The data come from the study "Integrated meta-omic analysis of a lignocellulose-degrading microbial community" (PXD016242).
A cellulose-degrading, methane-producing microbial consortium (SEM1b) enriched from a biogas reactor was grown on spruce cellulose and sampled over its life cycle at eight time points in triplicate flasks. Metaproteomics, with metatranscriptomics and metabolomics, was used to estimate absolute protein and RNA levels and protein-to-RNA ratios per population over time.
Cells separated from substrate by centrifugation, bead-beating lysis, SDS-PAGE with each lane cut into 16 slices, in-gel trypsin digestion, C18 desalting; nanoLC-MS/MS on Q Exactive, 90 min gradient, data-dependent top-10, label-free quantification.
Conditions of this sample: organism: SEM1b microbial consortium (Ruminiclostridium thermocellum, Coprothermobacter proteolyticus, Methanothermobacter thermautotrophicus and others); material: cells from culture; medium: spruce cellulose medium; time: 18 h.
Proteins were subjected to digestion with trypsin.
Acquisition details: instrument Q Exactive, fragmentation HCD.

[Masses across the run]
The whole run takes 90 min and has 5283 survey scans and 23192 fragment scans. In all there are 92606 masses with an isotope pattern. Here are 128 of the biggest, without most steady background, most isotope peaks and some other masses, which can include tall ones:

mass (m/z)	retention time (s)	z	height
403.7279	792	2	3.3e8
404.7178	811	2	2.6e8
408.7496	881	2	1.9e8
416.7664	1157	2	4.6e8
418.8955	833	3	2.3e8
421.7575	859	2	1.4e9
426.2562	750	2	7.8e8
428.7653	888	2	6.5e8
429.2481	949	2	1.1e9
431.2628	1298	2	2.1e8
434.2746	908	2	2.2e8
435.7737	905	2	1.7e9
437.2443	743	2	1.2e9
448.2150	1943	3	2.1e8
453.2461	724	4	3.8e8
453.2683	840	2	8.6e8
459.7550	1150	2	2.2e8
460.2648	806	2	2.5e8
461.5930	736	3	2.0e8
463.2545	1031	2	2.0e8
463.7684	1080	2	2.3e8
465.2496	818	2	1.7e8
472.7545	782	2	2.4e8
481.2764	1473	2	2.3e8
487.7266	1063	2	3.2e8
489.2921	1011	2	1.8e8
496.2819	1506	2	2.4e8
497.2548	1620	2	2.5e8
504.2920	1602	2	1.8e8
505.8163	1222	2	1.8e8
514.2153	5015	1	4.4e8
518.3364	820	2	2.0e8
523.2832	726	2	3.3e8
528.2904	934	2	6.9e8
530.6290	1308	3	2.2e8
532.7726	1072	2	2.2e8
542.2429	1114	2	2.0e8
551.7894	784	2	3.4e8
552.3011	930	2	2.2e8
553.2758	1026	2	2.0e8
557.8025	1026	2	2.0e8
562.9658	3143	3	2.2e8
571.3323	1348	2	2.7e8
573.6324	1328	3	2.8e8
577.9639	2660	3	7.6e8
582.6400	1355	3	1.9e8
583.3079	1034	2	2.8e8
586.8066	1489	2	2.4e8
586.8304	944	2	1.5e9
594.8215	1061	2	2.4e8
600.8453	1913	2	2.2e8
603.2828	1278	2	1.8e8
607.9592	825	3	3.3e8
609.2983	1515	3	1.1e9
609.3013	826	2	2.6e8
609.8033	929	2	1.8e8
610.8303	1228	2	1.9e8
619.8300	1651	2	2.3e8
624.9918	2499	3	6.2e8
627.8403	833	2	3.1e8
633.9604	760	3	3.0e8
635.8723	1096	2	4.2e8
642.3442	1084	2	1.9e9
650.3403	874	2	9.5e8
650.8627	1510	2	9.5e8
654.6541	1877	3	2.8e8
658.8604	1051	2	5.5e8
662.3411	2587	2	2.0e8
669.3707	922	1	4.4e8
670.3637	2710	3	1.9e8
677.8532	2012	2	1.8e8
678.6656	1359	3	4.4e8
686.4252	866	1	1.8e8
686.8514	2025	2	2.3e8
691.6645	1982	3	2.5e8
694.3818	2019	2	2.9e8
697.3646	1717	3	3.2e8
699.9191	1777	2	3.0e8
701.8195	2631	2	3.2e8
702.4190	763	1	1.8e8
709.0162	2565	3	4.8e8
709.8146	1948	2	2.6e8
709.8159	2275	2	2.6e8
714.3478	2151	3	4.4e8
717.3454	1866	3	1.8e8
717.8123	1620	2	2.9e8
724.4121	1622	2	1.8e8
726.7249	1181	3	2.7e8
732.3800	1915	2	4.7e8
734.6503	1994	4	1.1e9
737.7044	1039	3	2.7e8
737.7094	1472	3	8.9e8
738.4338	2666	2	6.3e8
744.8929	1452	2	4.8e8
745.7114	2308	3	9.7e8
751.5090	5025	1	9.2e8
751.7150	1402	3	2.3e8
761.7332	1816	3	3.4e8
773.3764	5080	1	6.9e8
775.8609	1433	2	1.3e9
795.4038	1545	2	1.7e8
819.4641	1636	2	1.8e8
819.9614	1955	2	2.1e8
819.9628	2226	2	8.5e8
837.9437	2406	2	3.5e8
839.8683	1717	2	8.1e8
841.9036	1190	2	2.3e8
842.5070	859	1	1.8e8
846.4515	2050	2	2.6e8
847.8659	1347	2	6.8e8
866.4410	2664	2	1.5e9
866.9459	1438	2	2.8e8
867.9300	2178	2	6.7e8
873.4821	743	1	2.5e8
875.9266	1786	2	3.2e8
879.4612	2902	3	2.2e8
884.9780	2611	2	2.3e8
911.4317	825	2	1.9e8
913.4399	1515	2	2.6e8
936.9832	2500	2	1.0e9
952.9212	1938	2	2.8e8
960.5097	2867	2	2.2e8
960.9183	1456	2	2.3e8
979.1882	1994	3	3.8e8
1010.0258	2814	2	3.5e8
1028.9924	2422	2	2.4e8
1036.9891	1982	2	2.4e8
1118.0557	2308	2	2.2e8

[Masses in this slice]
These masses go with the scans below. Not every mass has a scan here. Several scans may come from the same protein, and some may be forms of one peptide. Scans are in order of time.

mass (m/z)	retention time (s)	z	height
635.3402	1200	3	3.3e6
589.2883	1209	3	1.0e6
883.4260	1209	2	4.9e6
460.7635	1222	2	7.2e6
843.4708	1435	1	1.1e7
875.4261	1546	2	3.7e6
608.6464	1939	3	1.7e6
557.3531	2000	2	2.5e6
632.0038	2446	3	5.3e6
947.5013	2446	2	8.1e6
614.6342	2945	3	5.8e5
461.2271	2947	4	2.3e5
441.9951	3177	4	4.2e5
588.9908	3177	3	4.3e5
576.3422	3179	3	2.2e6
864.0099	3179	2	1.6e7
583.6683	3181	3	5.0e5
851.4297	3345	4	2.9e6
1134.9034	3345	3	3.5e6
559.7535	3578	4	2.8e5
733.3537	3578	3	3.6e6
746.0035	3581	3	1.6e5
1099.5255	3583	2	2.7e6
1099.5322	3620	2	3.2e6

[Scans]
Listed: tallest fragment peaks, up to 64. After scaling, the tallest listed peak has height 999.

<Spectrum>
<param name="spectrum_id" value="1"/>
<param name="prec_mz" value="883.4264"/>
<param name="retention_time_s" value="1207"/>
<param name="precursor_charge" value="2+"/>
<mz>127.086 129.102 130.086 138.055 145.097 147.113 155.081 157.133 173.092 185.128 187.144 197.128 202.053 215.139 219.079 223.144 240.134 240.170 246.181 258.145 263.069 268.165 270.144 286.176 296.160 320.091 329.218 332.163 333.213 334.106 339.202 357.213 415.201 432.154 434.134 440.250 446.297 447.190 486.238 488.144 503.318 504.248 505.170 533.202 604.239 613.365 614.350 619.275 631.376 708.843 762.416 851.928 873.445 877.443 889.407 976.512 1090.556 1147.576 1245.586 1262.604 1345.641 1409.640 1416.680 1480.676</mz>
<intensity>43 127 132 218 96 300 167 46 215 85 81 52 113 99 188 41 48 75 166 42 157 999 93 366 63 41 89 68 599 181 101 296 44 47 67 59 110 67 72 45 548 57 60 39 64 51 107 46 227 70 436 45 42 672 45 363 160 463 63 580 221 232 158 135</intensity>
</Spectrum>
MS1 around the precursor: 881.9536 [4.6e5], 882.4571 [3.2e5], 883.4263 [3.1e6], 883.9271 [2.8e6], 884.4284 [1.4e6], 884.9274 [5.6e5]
Identified fragments:
- 147.113: y1
- 246.181: y2
- 333.213: y3
- 446.297: y4
- 503.318: y5
- 631.376: y6
- 762.416: y7
- 877.443: y8
- 976.512: y9
- 1090.556: y10
- 1147.576: y11
- 1262.604: y12
- 1409.640: y13
- 1480.676: y14
- 173.092: b2
- 286.176: b3
- 357.213: b4
- 504.248: b5
- 619.275: b6
- 889.407: b9
- 129.102: y1-H2O
- 130.086: y1-NH3
- 613.365: y6-H2O
- 614.350: y6-NH3
- 1245.586: y12-NH3
- 1345.641: y13-CH4SO
- 1416.680: y14-CH4SO
- 155.081: b2-H2O
- 268.165: b3-H2O
- 339.202: b4-H2O
- 440.250: b5-CH4SO
- 486.238: b5-H2O
- 145.097: a2
- 329.218: a4
- 157.133: int. LA-CO
- 185.128: int. LA
- 187.144: int. TL-CO
- 197.128: int. TL-H2O
- 215.139: int. TL
- 219.079: int. AM(ox)
- 240.134: int. GLS-H2O
- 258.145: int. GLS
- 263.069: int. M(ox)D
- 320.091: int. M(ox)DG
- 332.163: int. LAM(ox)
- 334.106: int. AM(ox)D
- 432.154: int. DMQG
- 434.134: int. M(ox)DGN
- 447.190: int. LAM(ox)D
Possible identities:
  ATLAM(ox)DGNVDMQGLSVK (99%)
From: Copper amine oxidase-like domain-containing protein (Cthe_1912, A3DGQ2, Acetivibrio thermocellus)

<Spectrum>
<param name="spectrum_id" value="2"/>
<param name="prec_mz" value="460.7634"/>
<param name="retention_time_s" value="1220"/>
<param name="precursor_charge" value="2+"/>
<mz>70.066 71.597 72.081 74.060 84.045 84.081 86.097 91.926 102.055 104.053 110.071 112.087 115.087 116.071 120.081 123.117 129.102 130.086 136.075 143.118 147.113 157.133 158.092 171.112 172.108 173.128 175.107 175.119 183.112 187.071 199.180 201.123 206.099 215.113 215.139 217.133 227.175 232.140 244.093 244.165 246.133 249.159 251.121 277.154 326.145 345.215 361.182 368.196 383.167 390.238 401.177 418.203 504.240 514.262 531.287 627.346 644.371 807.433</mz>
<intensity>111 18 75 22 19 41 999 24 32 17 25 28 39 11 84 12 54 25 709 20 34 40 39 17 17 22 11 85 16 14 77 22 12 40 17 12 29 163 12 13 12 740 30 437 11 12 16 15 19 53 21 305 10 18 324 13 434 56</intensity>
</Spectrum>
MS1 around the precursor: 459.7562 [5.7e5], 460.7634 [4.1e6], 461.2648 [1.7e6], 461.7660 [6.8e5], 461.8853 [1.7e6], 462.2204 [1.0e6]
Identified fragments:
- 175.119: y1
- 232.140: y2
- 361.182: y3
- 418.203: y4
- 531.287: y5
- 644.371: y6
- 807.433: y7
- 277.154: b2
- 390.238: b3
- 158.092: y1-NH3
- 215.113: y2-NH3
- 401.177: y4-NH3
- 514.262: y5-NH3
- 627.346: y6-NH3
- 249.159: a2
- 143.118: int. LG-CO
- 171.112: int. LG
- 187.071: int. GE
- 199.180: int. LL-CO
- 227.175: int. LL
- 244.093: int. GEG
- 84.045: Imm-E-H2O
- 86.097: Imm-L/I
- 102.055: Imm-E
- 112.087: Imm-R-NH3
- 136.075: Imm-Y
Possible identities:
  LYLLGEGR (95%)
From: Adenosylhomocysteinase (ahcY, L7VS45, Thermoclostridium stercorarium)

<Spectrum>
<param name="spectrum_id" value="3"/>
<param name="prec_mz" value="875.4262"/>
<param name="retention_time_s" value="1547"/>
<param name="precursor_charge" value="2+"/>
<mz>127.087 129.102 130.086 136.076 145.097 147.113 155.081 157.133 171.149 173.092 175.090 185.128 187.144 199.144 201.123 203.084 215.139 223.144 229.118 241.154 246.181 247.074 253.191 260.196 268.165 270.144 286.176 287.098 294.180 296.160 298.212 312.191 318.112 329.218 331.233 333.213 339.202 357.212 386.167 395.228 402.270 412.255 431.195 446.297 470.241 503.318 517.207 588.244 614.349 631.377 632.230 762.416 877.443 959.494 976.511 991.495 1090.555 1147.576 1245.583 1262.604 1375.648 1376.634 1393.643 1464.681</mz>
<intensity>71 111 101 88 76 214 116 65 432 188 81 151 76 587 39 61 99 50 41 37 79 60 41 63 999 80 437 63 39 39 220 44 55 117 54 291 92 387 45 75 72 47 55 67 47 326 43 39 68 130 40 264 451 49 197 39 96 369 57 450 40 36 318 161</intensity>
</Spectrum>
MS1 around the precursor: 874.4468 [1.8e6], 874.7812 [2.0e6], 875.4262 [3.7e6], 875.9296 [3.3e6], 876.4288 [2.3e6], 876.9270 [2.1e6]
Relative to scan 1, the neutral mass is about 16.00 Da lighter. Shared peaks include that scan's y5, y6, y7, y8, y9, y10, y11 and y12. Moved by the same mass: scan 1's y13 to 1393.643, y14 to 1464.681.
Identified fragments:
- 147.113: y1
- 246.181: y2
- 333.213: y3
- 446.297: y4
- 503.318: y5
- 631.377: y6
- 762.416: y7
- 877.443: y8
- 976.511: y9
- 1090.555: y10
- 1147.576: y11
- 1262.604: y12
- 1393.643: y13
- 1464.681: y14
- 173.092: b2
- 286.176: b3
- 357.212: b4
- 129.102: y1-H2O
- 130.086: y1-NH3
- 614.349: y6-NH3
- 1245.583: y12-NH3
- 155.081: b2-H2O
- 268.165: b3-H2O
- 339.202: b4-H2O
- 470.241: b5-H2O
- 145.097: a2
- 329.218: a4
- 157.133: int. LA-CO
- 175.090: int. AM-CO
- 185.128: int. LA
- 187.144: int. TL-CO
- 201.123: int. LS
- 203.084: int. AM
- 215.139: int. TL
- 247.074: int. MD
- 287.098: int. DGN
- 318.112: int. AMD
- 386.167: int. DGNV
- 431.195: int. LAMD
Possible identities:
  ATLAMDGNVDMQGLSVK (99%)
From: Copper amine oxidase-like domain-containing protein (Cthe_1912, A3DGQ2, Acetivibrio thermocellus)

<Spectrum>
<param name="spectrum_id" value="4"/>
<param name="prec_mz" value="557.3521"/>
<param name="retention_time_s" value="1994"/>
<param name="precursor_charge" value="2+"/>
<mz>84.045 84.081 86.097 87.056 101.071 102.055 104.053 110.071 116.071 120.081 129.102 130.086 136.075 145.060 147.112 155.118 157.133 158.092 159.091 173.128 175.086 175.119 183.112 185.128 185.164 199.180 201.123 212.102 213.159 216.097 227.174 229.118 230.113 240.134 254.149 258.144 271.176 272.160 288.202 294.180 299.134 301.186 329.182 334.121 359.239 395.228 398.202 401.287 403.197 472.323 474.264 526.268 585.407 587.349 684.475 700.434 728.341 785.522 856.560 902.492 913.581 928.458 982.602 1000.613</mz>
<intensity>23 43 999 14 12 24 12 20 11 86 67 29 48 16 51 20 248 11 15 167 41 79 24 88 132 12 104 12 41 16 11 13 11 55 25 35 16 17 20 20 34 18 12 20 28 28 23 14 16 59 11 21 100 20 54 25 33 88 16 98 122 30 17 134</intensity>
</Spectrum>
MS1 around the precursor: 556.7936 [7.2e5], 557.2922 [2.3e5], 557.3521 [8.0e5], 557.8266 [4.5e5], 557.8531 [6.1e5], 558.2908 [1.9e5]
Identified fragments:
- 175.119: y1
- 288.202: y2
- 401.287: y3
- 472.323: y4
- 585.407: y5
- 684.475: y6
- 785.522: y7
- 856.560: y8
- 913.581: y9
- 1000.613: y10
- 201.123: b2
- 258.144: b3
- 329.182: b4
- 158.092: y1-NH3
- 271.176: y2-NH3
- 982.602: y10-H2O
- 183.112: b2-H2O
- 240.134: b3-H2O
- 173.128: a2
- 301.186: a4
- 145.060: int. SG
- 157.133: int. LA-CO
- 185.128: int. LA
- 185.164: int. VL-CO
- 199.180: int. IL-CO
- 212.102: int. GAT-H2O
- 213.159: int. VL
- 216.097: int. SGA
- 227.174: int. IL
- 230.113: int. GAT
- 254.149: int. ATV-H2O
- 272.160: int. ATV
- 86.097: Imm-L/I
Possible identities:
  ISGATVLAILR (99%)
From: DUF515 domain-containing protein (DNK57_05995, A0A842YMZ9, Methanothermobacter thermautotrophicus)

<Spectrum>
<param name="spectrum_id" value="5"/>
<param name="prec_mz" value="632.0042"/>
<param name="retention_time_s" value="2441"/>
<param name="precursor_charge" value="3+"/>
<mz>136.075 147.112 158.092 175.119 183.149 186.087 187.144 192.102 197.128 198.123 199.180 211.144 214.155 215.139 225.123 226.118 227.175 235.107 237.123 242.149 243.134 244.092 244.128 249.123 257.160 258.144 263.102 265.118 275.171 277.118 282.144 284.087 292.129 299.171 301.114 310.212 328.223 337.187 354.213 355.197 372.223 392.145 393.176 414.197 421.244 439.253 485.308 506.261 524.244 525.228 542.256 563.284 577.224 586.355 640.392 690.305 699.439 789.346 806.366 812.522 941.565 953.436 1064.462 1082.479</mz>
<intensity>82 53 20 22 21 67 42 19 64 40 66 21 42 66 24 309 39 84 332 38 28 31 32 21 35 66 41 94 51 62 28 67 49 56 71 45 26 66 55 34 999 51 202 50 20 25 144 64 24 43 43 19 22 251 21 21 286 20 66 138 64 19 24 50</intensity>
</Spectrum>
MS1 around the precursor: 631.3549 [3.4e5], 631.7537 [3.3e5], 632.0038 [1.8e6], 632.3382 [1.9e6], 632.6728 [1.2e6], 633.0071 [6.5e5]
Identified fragments:
- 147.112: y1
- 275.171: y2
- 372.223: y3
- 485.308: y4
- 586.355: y5
- 699.439: y6
- 812.522: y7
- 941.565: y8
- 265.118: b2
- 393.176: b3
- 506.261: b4
- 563.284: b5
- 806.366: b7
- 953.436: b8
- 1082.479: b9
- 257.160: y2-H2O
- 258.144: y2-NH3
- 354.213: y3-H2O
- 355.197: y3-NH3
- 789.346: b7-NH3
- 1064.462: b9-H2O
- 237.123: a2
- 158.092: int. GQ-CO
- 183.149: int. LP-CO
- 186.087: int. GQ
- 187.144: int. LT-CO
- 197.128: int. LT-H2O
- 198.123: int. PQ-CO
- 199.180: int. IL-CO
- 211.144: int. LP
- 214.155: int. QL-CO
- 215.139: int. LT
- 225.123: int. EI-H2O
- 226.118: int. PQ
- 227.175: int. IL
- 235.107: int. DF-CO
- 242.149: int. QL
- 243.134: int. EI
- 244.092: int. QD
- 249.123: int. FE-CO
- 263.102: int. DF
- 277.118: int. FE
- 292.129: int. YQ
- 299.171: int. QLG
- 301.114: int. GQD
- 310.212: int. ILT-H2O
- 328.223: int. ILT
- 392.145: int. DFE
- 414.197: int. LGQD
- 136.075: Imm-Y
Possible identities:
  TYQLGQDFEILTLPQK (99%)
From: Probable glycine dehydrogenase (decarboxylating) subunit 1 (gcvPA, B5Y9D4, Coprothermobacter proteolyticus)

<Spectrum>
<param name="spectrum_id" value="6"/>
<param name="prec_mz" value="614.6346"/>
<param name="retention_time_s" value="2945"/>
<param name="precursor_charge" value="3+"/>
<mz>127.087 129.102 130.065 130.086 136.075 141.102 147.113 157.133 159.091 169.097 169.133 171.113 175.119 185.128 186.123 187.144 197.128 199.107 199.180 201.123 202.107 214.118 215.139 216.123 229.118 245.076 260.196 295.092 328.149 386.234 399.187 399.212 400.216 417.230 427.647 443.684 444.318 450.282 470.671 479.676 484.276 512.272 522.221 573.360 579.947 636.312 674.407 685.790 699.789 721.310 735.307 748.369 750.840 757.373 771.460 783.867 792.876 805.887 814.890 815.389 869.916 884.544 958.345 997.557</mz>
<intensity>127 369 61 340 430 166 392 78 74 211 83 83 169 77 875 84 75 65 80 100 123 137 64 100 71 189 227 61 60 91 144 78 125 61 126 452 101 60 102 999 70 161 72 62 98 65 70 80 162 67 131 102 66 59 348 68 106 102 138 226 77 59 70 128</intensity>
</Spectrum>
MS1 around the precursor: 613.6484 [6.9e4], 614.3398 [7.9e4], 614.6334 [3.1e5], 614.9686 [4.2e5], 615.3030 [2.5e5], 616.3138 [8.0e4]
Identified fragments:
- 147.113: y1
- 260.196: y2
- 187.144: y3^2+
- 444.318: y4
- 573.360: y5
- 674.407: y6
- 771.460: y7
- 386.234: y7^2+
- 884.544: y8
- 636.312: y11^2+
- 757.373: y13^2+
- 814.890: y14^2+
- 214.118: b2
- 958.345: b8
- 129.102: y1-H2O
- 130.086: y1-NH3
- 748.369: y13-H2O^2+
- 805.887: y14-H2O^2+
- 186.123: a2
- 328.149: int. PTE
- 399.187: int. PTEA
- 512.272: int. PTEAL
- 815.389: y14^2+ isotope
Possible identities:
  NVDELFSDIPTEALLK with a calcium ion in place of two protons (+37.947 Da) (unlocalised) (90%)
From: Probable glycine dehydrogenase (decarboxylating) subunit 1 (gcvPA, B5Y9D4, Coprothermobacter proteolyticus)

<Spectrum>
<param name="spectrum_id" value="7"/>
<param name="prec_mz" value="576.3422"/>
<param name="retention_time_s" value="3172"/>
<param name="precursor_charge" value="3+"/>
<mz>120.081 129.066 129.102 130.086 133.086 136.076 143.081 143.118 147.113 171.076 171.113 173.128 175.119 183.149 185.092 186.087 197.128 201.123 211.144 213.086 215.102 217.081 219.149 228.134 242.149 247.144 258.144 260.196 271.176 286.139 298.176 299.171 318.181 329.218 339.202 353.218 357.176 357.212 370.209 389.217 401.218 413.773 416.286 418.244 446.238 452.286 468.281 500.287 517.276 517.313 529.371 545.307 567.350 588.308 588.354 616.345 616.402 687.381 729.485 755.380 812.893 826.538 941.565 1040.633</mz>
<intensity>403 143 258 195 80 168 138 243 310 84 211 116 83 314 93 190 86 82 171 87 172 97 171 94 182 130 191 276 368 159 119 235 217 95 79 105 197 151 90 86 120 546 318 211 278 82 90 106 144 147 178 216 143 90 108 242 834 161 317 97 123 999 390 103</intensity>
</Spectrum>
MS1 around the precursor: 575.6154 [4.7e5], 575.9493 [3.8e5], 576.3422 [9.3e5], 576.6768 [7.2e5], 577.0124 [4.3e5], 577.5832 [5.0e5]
Identified fragments:
- 147.113: y1
- 260.196: y2
- 416.286: y4
- 529.371: y5
- 616.402: y6
- 729.485: y7
- 826.538: y8
- 413.773: y8^2+
- 941.565: y9
- 1040.633: y10
- 129.066: b2
- 186.087: b3
- 299.171: b4
- 446.238: b5
- 545.307: b6
- 616.345: b7
- 687.381: b8
- 129.102: y1-H2O
- 130.086: y1-NH3
- 271.176: a4
- 418.244: a5
- 517.313: a6
- 588.354: a7
- 143.081: int. AA
- 143.118: int. GL-CO
- 171.113: int. GL
- 173.128: int. LS-CO
- 183.149: int. PL-CO
- 185.092: int. DP-CO
- 201.123: int. LS
- 211.144: int. PL
- 213.086: int. DP
- 215.102: int. VD
- 219.149: int. FV-CO
- 228.134: int. GGL
- 242.149: int. VAA
- 247.144: int. FV
- 258.144: int. SLG
- 286.139: int. AVD
- 298.176: int. PLS
- 318.181: int. GLF
- 357.176: int. AAVD
- 357.212: int. SLGV
- 389.217: int. FVAA
- 468.281: int. PLSLG
- 567.350: int. PLSLGV
- 120.081: Imm-F
Possible identities:
  AGGLFVAAVDPLSLGVLK (99%)
From: Probable glycine dehydrogenase (decarboxylating) subunit 1 (gcvPA, B5Y9D4, Coprothermobacter proteolyticus)

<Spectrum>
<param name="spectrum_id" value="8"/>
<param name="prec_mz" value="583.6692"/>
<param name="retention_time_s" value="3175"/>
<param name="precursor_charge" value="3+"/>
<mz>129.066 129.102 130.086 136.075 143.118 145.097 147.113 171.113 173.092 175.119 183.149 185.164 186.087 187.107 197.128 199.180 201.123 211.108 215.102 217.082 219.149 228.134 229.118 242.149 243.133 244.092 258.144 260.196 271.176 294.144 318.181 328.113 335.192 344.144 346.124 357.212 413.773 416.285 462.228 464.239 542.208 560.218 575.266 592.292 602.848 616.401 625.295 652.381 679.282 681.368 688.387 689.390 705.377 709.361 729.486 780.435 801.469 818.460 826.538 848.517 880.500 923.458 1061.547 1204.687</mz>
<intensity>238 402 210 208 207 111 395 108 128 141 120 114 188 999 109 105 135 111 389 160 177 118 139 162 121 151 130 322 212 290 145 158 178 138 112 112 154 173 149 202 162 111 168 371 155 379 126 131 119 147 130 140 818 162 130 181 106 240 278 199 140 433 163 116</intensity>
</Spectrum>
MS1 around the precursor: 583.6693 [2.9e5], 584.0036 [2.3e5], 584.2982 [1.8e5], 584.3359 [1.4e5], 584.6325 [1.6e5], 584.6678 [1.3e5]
Compared with scan 7, this peptide measures about 21.98 Da heavier. Recurring here: scan 7's b3, y1, y2, y4, y6, y7, y8 and y8^2+.
Identified fragments:
- 147.113: y1
- 260.196: y2
- 416.285: y4
- 616.401: y6
- 729.486: y7
- 826.538: y8
- 413.773: y8^2+
- 1204.687: y12
- 602.848: y12^2+
- 652.381: y13^2+
- 129.066: b2
- 186.087: b3
- 923.458: b10
- 129.102: y1-H2O
- 130.086: y1-NH3
- 228.134: int. GGL
- 242.149: int. VAA
- 258.144: int. SLG
- 318.181: int. GLF
- 357.212: int. SLGV
Possible identities:
  AGGLFVAAVDPLSLGVLK, carrying a sodium ion in place of a proton (+21.982 Da) at an undetermined site (90%)
From: Probable glycine dehydrogenase (decarboxylating) subunit 1 (gcvPA, B5Y9D4, Coprothermobacter proteolyticus)

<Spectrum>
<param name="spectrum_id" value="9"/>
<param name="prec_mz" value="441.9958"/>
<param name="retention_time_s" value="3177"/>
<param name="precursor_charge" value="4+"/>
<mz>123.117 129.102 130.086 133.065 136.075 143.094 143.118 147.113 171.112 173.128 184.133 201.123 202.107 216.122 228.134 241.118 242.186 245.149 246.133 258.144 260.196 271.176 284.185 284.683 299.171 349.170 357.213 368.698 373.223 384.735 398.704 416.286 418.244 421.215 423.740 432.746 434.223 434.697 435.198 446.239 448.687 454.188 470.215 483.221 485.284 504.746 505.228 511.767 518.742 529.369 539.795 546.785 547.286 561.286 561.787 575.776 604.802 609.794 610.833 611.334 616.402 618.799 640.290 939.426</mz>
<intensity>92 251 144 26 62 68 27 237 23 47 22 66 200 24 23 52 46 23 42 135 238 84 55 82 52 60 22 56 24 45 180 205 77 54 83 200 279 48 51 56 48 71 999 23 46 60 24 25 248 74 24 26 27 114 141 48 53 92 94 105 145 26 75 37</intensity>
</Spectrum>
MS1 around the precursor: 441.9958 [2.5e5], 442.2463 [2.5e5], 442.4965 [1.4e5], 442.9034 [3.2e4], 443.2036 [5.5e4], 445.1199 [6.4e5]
Relative to scan 7, this peptide measures about 37.95 Da heavier. Shared peaks include scan 7's b4, b5, y1, y2, y4, y5 and y6.
Identified fragments:
- 147.113: y1
- 260.196: y2
- 416.286: y4
- 529.369: y5
- 616.402: y6
- 539.795: y10^2+
- 610.833: y12^2+
- 299.171: b4
- 446.239: b5
- 939.426: b10
- 129.102: y1-H2O
- 130.086: y1-NH3
- 242.186: y2-H2O
- 271.176: a4
- 418.244: a5
- 228.134: int. GGL
- 258.144: int. SLG
- 357.213: int. SLGV
- 611.334: y12^2+ isotope
Possible identities:
  AGGLFVAAVDPLSLGVLK with a calcium ion in place of two protons (+37.947 Da) (unlocalised) (90%)
From: Probable glycine dehydrogenase (decarboxylating) subunit 1 (gcvPA, B5Y9D4, Coprothermobacter proteolyticus)

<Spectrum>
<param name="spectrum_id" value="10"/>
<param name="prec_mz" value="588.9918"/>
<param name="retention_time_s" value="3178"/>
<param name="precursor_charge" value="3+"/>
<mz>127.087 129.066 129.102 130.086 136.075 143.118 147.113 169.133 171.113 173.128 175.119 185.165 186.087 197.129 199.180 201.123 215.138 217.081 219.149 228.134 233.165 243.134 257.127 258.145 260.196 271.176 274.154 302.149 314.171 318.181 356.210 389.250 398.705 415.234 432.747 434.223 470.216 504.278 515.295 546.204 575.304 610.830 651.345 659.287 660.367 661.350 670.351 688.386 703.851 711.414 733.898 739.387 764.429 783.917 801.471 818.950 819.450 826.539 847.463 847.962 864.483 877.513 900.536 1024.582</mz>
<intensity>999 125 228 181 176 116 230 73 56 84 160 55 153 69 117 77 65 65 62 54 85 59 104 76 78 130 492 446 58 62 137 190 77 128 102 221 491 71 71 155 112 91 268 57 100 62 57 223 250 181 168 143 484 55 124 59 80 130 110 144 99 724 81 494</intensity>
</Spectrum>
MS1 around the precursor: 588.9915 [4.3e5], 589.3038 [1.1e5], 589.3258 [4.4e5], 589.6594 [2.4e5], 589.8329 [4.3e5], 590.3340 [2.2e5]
Identified fragments:
- 147.113: y1
- 260.196: y2
- 826.539: y8
- 610.830: y12^2+
- 660.367: y13^2+
- 733.898: y14^2+
- 818.950: y16^2+
- 847.463: y17^2+
- 129.066: b2
- 186.087: b3
- 129.102: y1-H2O
- 130.086: y1-NH3
- 819.450: y16^2+ isotope
- 847.962: y17^2+ isotope
Possible identities:
  AGGLFVAAVDPLSLGVLK, carrying a calcium ion in place of two protons (+37.947 Da) at an undetermined site (40%)
From: Probable glycine dehydrogenase (decarboxylating) subunit 1 (gcvPA, B5Y9D4, Coprothermobacter proteolyticus), if the peptide is right

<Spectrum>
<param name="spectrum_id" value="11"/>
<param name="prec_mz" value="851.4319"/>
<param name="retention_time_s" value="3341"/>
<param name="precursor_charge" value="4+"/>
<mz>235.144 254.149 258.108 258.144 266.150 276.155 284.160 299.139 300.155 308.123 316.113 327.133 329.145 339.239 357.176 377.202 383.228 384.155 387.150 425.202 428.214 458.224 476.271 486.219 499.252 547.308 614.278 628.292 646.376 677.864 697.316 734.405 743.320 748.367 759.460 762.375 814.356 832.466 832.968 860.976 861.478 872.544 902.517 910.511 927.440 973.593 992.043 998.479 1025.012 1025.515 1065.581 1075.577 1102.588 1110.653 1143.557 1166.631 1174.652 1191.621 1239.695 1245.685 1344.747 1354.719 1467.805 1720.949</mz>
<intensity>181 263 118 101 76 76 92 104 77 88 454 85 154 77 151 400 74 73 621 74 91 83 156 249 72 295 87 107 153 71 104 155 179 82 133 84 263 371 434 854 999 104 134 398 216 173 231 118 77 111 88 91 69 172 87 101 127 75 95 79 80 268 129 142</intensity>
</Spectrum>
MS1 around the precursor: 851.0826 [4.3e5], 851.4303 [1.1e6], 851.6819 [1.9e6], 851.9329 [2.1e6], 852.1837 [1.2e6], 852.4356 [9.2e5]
Identified fragments:
- 276.155: y2
- 377.202: y3
- 476.271: y4
- 547.308: y5
- 646.376: y6
- 759.460: y7
- 872.544: y8
- 973.593: y9
- 1110.653: y10
- 1239.695: y11
- 1354.719: y12
- 677.864: y12^2+
- 1467.805: y13
- 734.405: y13^2+
- 832.466: y15^2+
- 1720.949: y16
- 860.976: y16^2+
- 910.511: y17^2+
- 992.043: y18^2+
- 316.113: b3
- 387.150: b4
- 486.219: b5
- 614.278: b6
- 743.320: b7
- 814.356: b8
- 927.440: b9
- 998.479: b10
- 258.144: y2-H2O
- 458.224: a5
- 254.149: int. VGP
- 258.108: int. QE
- 299.139: int. YY-CO
- 300.155: int. EAV
- 308.123: int. SGY
- 327.133: int. YY
- 329.145: int. QEA
- 357.176: int. VQE
- 384.155: int. GYY
- 428.214: int. EAVQ
- 832.968: y15^2+ isotope
- 861.478: y16^2+ isotope
Possible identities:
  DAEAVQEALADSGYYVGPVIDEHTLLVAVTEK (99%)
From: Probable glycine dehydrogenase (decarboxylating) subunit 1 (gcvPA, B5Y9D4, Coprothermobacter proteolyticus)

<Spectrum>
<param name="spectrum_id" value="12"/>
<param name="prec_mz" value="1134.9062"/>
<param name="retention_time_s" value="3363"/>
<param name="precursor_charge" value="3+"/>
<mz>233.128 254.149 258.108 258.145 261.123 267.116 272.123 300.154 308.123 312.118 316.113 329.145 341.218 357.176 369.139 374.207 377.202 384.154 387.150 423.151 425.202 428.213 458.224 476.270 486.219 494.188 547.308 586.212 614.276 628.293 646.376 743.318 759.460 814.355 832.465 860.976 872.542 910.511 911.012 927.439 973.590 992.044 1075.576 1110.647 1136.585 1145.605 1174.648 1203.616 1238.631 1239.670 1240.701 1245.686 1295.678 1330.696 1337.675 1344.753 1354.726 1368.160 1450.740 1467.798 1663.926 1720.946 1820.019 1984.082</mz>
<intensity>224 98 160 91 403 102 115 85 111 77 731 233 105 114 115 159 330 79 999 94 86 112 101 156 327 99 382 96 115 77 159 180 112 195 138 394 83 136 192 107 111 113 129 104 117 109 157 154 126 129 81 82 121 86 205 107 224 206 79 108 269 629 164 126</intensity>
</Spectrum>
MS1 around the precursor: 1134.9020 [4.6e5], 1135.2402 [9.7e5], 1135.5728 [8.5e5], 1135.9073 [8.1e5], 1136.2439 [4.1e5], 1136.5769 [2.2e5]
Same neutral mass as scan 11, at another charge and at about the same time. Shared peaks include that scan's y10, y12, y13, y15^2+, y16, y16^2+, y17^2+ and y18^2+.
Identified fragments:
- 377.202: y3
- 476.270: y4
- 547.308: y5
- 646.376: y6
- 759.460: y7
- 872.542: y8
- 973.590: y9
- 1110.647: y10
- 1354.726: y12
- 1467.798: y13
- 1663.926: y15
- 832.465: y15^2+
- 1720.946: y16
- 860.976: y16^2+
- 1820.019: y17
- 910.511: y17^2+
- 992.044: y18^2+
- 1145.605: y21^2+
- 1238.631: y23^2+
- 1330.696: y25^2+
- 316.113: b3
- 387.150: b4
- 486.219: b5
- 614.276: b6
- 743.318: b7
- 814.355: b8
- 927.439: b9
- 258.145: y2-H2O
- 1136.585: y21-H2O^2+
- 1450.740: y27-NH3^2+
- 369.139: b4-H2O
- 458.224: a5
- 254.149: int. VGP
- 258.108: int. QE
- 272.123: int. AEA
- 300.154: int. EAV
- 308.123: int. SGY
- 329.145: int. QEA
- 357.176: int. VQE
- 384.154: int. GYY
- 423.151: int. DSGY
- 428.213: int. EAVQ
- 911.012: y17^2+ isotope
Possible identities:
  DAEAVQEALADSGYYVGPVIDEHTLLVAVTEK (99%)
From: Probable glycine dehydrogenase (decarboxylating) subunit 1 (gcvPA, B5Y9D4, Coprothermobacter proteolyticus)

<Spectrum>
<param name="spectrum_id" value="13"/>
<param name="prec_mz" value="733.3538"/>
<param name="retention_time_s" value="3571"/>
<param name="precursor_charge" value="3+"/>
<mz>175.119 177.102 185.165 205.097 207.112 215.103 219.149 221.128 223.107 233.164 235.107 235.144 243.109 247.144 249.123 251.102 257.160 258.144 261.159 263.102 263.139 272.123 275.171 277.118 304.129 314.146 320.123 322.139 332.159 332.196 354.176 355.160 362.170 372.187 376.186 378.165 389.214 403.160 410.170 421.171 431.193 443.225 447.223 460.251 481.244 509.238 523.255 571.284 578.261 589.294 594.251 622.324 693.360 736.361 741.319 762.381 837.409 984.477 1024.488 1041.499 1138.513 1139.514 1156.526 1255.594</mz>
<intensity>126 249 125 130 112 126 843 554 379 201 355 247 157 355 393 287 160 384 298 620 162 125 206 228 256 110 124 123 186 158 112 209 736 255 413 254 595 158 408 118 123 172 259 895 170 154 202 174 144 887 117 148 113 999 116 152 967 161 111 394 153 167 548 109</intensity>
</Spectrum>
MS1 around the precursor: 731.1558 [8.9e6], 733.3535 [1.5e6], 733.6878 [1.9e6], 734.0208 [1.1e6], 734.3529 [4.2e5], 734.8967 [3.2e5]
Identified fragments:
- 275.171: y2
- 389.214: y3
- 460.251: y4
- 589.294: y5
- 736.361: y6
- 837.409: y7
- 984.477: y8
- 1041.499: y9
- 1156.526: y10
- 1255.594: y11
- 247.144: b2
- 362.170: b3
- 509.238: b4
- 622.324: b5
- 693.360: b6
- 257.160: y2-H2O
- 258.144: y2-NH3
- 372.187: y3-NH3
- 443.225: y4-NH3
- 571.284: y5-H2O
- 1138.513: y10-H2O
- 762.381: b7-H2O
- 219.149: a2
- 481.244: a4
- 177.102: int. GF-CO
- 205.097: int. GF
- 215.103: int. VD
- 221.128: int. FT-CO
- 223.107: int. SY-CO
- 233.164: int. FL-CO
- 235.107: int. FD-CO
- 235.144: int. YV-CO
- 243.109: int. NQ
- 249.123: int. FT
- 251.102: int. SY
- 261.159: int. FL
- 263.102: int. FD
- 263.139: int. YV
- 272.123: int. VDG
- 277.118: int. FE
- 304.129: int. ASY-H2O
- 314.146: int. ANQ
- 320.123: int. DGF
- 322.139: int. ASY
- 332.196: int. FLA
- 376.186: int. DFL
- 378.165: int. YVD
- 410.170: int. FDF
- 421.171: int. DGFT
- 447.223: int. DFLA
- 523.255: int. FDFL
- 1139.514: y10-H2O isotope
Possible identities:
  VFDFLASYVDGFTFEANQK (99%)
From: Copper amine oxidase-like domain-containing protein (Cthe_1912, A3DGQ2, Acetivibrio thermocellus)

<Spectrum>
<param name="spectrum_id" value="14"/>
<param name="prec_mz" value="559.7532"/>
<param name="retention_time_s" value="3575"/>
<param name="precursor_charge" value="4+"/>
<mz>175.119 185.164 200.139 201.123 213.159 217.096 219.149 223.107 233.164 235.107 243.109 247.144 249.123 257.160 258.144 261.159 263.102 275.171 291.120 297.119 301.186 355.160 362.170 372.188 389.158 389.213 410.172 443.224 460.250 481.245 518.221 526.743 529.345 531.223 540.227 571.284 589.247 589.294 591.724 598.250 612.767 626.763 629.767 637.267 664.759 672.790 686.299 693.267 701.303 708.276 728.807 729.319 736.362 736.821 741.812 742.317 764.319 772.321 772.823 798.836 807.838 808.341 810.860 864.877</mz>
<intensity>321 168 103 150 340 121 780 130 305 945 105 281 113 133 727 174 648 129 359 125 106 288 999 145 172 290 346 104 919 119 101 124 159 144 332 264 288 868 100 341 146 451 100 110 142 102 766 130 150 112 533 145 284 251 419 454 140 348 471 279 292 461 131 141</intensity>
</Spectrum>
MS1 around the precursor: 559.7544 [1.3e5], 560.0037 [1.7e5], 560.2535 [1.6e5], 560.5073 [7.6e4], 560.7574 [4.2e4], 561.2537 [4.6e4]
Relative to scan 13, the neutral mass is about 37.94 Da heavier. The peaks in common include that scan's b2, b3, y2, y3, y4, y5 and y6.
Identified fragments:
- 275.171: y2
- 389.213: y3
- 460.250: y4
- 589.294: y5
- 736.362: y6
- 728.807: y12^2+
- 772.321: y13^2+
- 807.838: y14^2+
- 247.144: b2
- 362.170: b3
- 257.160: y2-H2O
- 258.144: y2-NH3
- 372.188: y3-NH3
- 443.224: y4-NH3
- 571.284: y5-H2O
- 798.836: y14-H2O^2+
- 219.149: a2
- 410.172: int. FDF
- 772.823: y13^2+ isotope
- 808.341: y14^2+ isotope
Possible identities:
  VFDFLASYVDGFTFEANQK with a calcium ion in place of two protons (+37.947 Da) (unlocalised) (90%)
From: Copper amine oxidase-like domain-containing protein (Cthe_1912, A3DGQ2, Acetivibrio thermocellus)

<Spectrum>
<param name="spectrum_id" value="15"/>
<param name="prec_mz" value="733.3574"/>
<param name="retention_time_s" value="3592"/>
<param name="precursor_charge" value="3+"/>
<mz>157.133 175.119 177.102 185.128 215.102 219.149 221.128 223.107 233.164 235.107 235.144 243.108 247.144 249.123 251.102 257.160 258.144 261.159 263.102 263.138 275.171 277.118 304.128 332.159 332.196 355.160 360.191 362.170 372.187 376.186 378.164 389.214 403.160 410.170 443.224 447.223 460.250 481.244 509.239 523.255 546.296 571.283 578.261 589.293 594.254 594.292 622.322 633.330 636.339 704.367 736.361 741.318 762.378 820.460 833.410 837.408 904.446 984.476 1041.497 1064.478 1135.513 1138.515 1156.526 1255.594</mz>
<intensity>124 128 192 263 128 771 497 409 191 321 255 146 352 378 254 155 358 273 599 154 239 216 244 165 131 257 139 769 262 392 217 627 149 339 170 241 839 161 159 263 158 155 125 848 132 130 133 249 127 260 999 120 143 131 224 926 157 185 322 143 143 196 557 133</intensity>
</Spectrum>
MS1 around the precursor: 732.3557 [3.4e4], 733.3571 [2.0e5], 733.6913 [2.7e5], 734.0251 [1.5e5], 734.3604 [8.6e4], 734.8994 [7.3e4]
Same precursor as scan 13 and at about the same time. Shared peaks include scan 13's y4, y5, y6, y7, y8, y9, y10 and y11.
Identified fragments:
- 275.171: y2
- 389.214: y3
- 460.250: y4
- 589.293: y5
- 736.361: y6
- 837.408: y7
- 984.476: y8
- 1041.497: y9
- 1156.526: y10
- 1255.594: y11
- 247.144: b2
- 362.170: b3
- 509.239: b4
- 622.322: b5
- 257.160: y2-H2O
- 258.144: y2-NH3
- 372.187: y3-NH3
- 443.224: y4-NH3
- 571.283: y5-H2O
- 1138.515: y10-H2O
- 762.378: b7-H2O
- 219.149: a2
- 481.244: a4
- 157.133: int. LA-CO
- 185.128: int. LA
- 215.102: int. VD
- 221.128: int. FT-CO
- 223.107: int. SY-CO
- 233.164: int. FL-CO
- 235.107: int. FD-CO
- 235.144: int. YV-CO
- 243.108: int. NQ
- 249.123: int. FT
- 251.102: int. SY
- 261.159: int. FL
- 263.102: int. FD
- 263.138: int. YV
- 277.118: int. FE
- 332.196: int. FLA
- 376.186: int. DFL
- 378.164: int. YVD
- 410.170: int. FDF
- 447.223: int. DFLA
- 523.255: int. FDFL
Possible identities:
  VFDFLASYVDGFTFEANQK (90%)
From: Copper amine oxidase-like domain-containing protein (Cthe_1912, A3DGQ2, Acetivibrio thermocellus)

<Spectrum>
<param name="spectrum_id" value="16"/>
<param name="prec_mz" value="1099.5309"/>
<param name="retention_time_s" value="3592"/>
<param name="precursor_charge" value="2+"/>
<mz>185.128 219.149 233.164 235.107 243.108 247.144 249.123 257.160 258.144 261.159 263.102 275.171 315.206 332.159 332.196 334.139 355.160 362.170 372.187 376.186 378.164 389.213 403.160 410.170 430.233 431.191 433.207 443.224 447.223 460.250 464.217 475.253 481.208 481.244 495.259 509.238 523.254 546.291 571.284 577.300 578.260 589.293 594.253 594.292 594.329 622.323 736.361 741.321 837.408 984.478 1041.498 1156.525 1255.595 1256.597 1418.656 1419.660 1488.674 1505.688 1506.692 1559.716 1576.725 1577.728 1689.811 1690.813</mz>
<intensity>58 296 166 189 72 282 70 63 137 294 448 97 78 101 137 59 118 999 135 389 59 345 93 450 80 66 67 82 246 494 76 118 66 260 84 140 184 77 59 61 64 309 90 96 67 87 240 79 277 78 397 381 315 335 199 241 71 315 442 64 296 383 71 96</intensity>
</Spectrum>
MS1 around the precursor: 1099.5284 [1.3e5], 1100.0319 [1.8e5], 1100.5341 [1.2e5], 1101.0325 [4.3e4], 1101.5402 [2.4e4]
The same neutral mass as scan 15, at another charge and at about the same time. Shared peaks include that scan's y4, y5, y6, y7, y8, y9, y10 and y11.
Identified fragments:
- 275.171: y2
- 389.213: y3
- 460.250: y4
- 589.293: y5
- 736.361: y6
- 837.408: y7
- 984.478: y8
- 1041.498: y9
- 1156.525: y10
- 1255.595: y11
- 1418.656: y12
- 1505.688: y13
- 1576.725: y14
- 1689.811: y15
- 247.144: b2
- 362.170: b3
- 509.238: b4
- 622.323: b5
- 257.160: y2-H2O
- 258.144: y2-NH3
- 372.187: y3-NH3
- 443.224: y4-NH3
- 571.284: y5-H2O
- 1488.674: y13-NH3
- 219.149: a2
- 481.244: a4
- 594.329: a5
- 185.128: int. LA
- 233.164: int. FL-CO
- 235.107: int. FD-CO
- 243.108: int. NQ
- 249.123: int. FT
- 261.159: int. FL
- 263.102: int. FD
- 332.196: int. FLA
- 376.186: int. DFL
- 378.164: int. YVD
- 410.170: int. FDF
- 447.223: int. DFLA
- 523.254: int. FDFL
- 1256.597: y11 isotope
- 1419.660: y12 isotope
- 1506.692: y13 isotope
- 1577.728: y14 isotope
- 1690.813: y15 isotope
Possible identities:
  VFDFLASYVDGFTFEANQK (99%)
From: Copper amine oxidase-like domain-containing protein (Cthe_1912, A3DGQ2, Acetivibrio thermocellus)

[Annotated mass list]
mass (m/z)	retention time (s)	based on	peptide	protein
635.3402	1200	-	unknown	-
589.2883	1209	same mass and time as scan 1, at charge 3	ATLAM(ox)DGNVDMQGLSVK	Copper amine oxidase-like domain-containing protein (A3DGQ2)
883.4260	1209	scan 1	ATLAM(ox)DGNVDMQGLSVK	Copper amine oxidase-like domain-containing protein (A3DGQ2)
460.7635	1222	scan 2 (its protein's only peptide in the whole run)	LYLLGEGR	ahcY (rests on one peptide)
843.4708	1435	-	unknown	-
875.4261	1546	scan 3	ATLAMDGNVDMQGLSVK	Copper amine oxidase-like domain-containing protein (A3DGQ2)
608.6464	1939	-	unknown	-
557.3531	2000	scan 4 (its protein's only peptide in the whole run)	ISGATVLAILR	DUF515 domain-containing protein (A0A842YMZ9) (rests on one peptide)
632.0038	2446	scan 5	TYQLGQDFEILTLPQK	gcvPA
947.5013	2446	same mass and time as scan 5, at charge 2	TYQLGQDFEILTLPQK	gcvPA
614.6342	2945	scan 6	NVDELFSDIPTEALLK, carrying a calcium ion in place of two protons (+37.947 Da) at an undetermined site	gcvPA
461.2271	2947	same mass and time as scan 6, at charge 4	NVDELFSDIPTEALLK and a calcium ion in place of two protons (+37.947 Da), position not fixed by the fragments	gcvPA
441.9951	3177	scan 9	AGGLFVAAVDPLSLGVLK with a calcium ion in place of two protons (+37.947 Da) (unlocalised)	gcvPA
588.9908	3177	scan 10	AGGLFVAAVDPLSLGVLK, carrying a calcium ion in place of two protons (+37.947 Da) at an undetermined site (only a guess)	gcvPA, if the peptide is right
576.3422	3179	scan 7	AGGLFVAAVDPLSLGVLK	gcvPA
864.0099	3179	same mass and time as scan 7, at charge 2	AGGLFVAAVDPLSLGVLK	gcvPA
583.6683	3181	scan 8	AGGLFVAAVDPLSLGVLK, carrying a sodium ion in place of a proton (+21.982 Da) at an undetermined site	gcvPA
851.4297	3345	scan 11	DAEAVQEALADSGYYVGPVIDEHTLLVAVTEK	gcvPA
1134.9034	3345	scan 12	DAEAVQEALADSGYYVGPVIDEHTLLVAVTEK	gcvPA
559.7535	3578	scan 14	VFDFLASYVDGFTFEANQK + a calcium ion in place of two protons (+37.947 Da) (site open)	Copper amine oxidase-like domain-containing protein (A3DGQ2)
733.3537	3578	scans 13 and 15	VFDFLASYVDGFTFEANQK	Copper amine oxidase-like domain-containing protein (A3DGQ2)
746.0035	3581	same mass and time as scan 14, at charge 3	VFDFLASYVDGFTFEANQK with a calcium ion in place of two protons (+37.947 Da); the site is not settled	Copper amine oxidase-like domain-containing protein (A3DGQ2)
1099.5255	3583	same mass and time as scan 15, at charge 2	VFDFLASYVDGFTFEANQK	Copper amine oxidase-like domain-containing protein (A3DGQ2)
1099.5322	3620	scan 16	VFDFLASYVDGFTFEANQK	Copper amine oxidase-like domain-containing protein (A3DGQ2)

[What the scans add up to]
- Scans 1, 3, 13, 14, 15 and 16: 2 peptides of Copper amine oxidase-like domain-containing protein (Cthe_1912, A3DGQ2, Acetivibrio thermocellus). These scans cover residues 66-84 and 94-110 of its 535 residues.
- Scans 5, 6, 7, 8, 9, 11 and 12: 4 peptides of Probable glycine dehydrogenase (decarboxylating) subunit 1 (gcvPA, B5Y9D4, Coprothermobacter proteolyticus). These scans cover residues 22-37, 172-187, 229-246 and 387-418 of its 435 residues. Scan 10 may belong here too.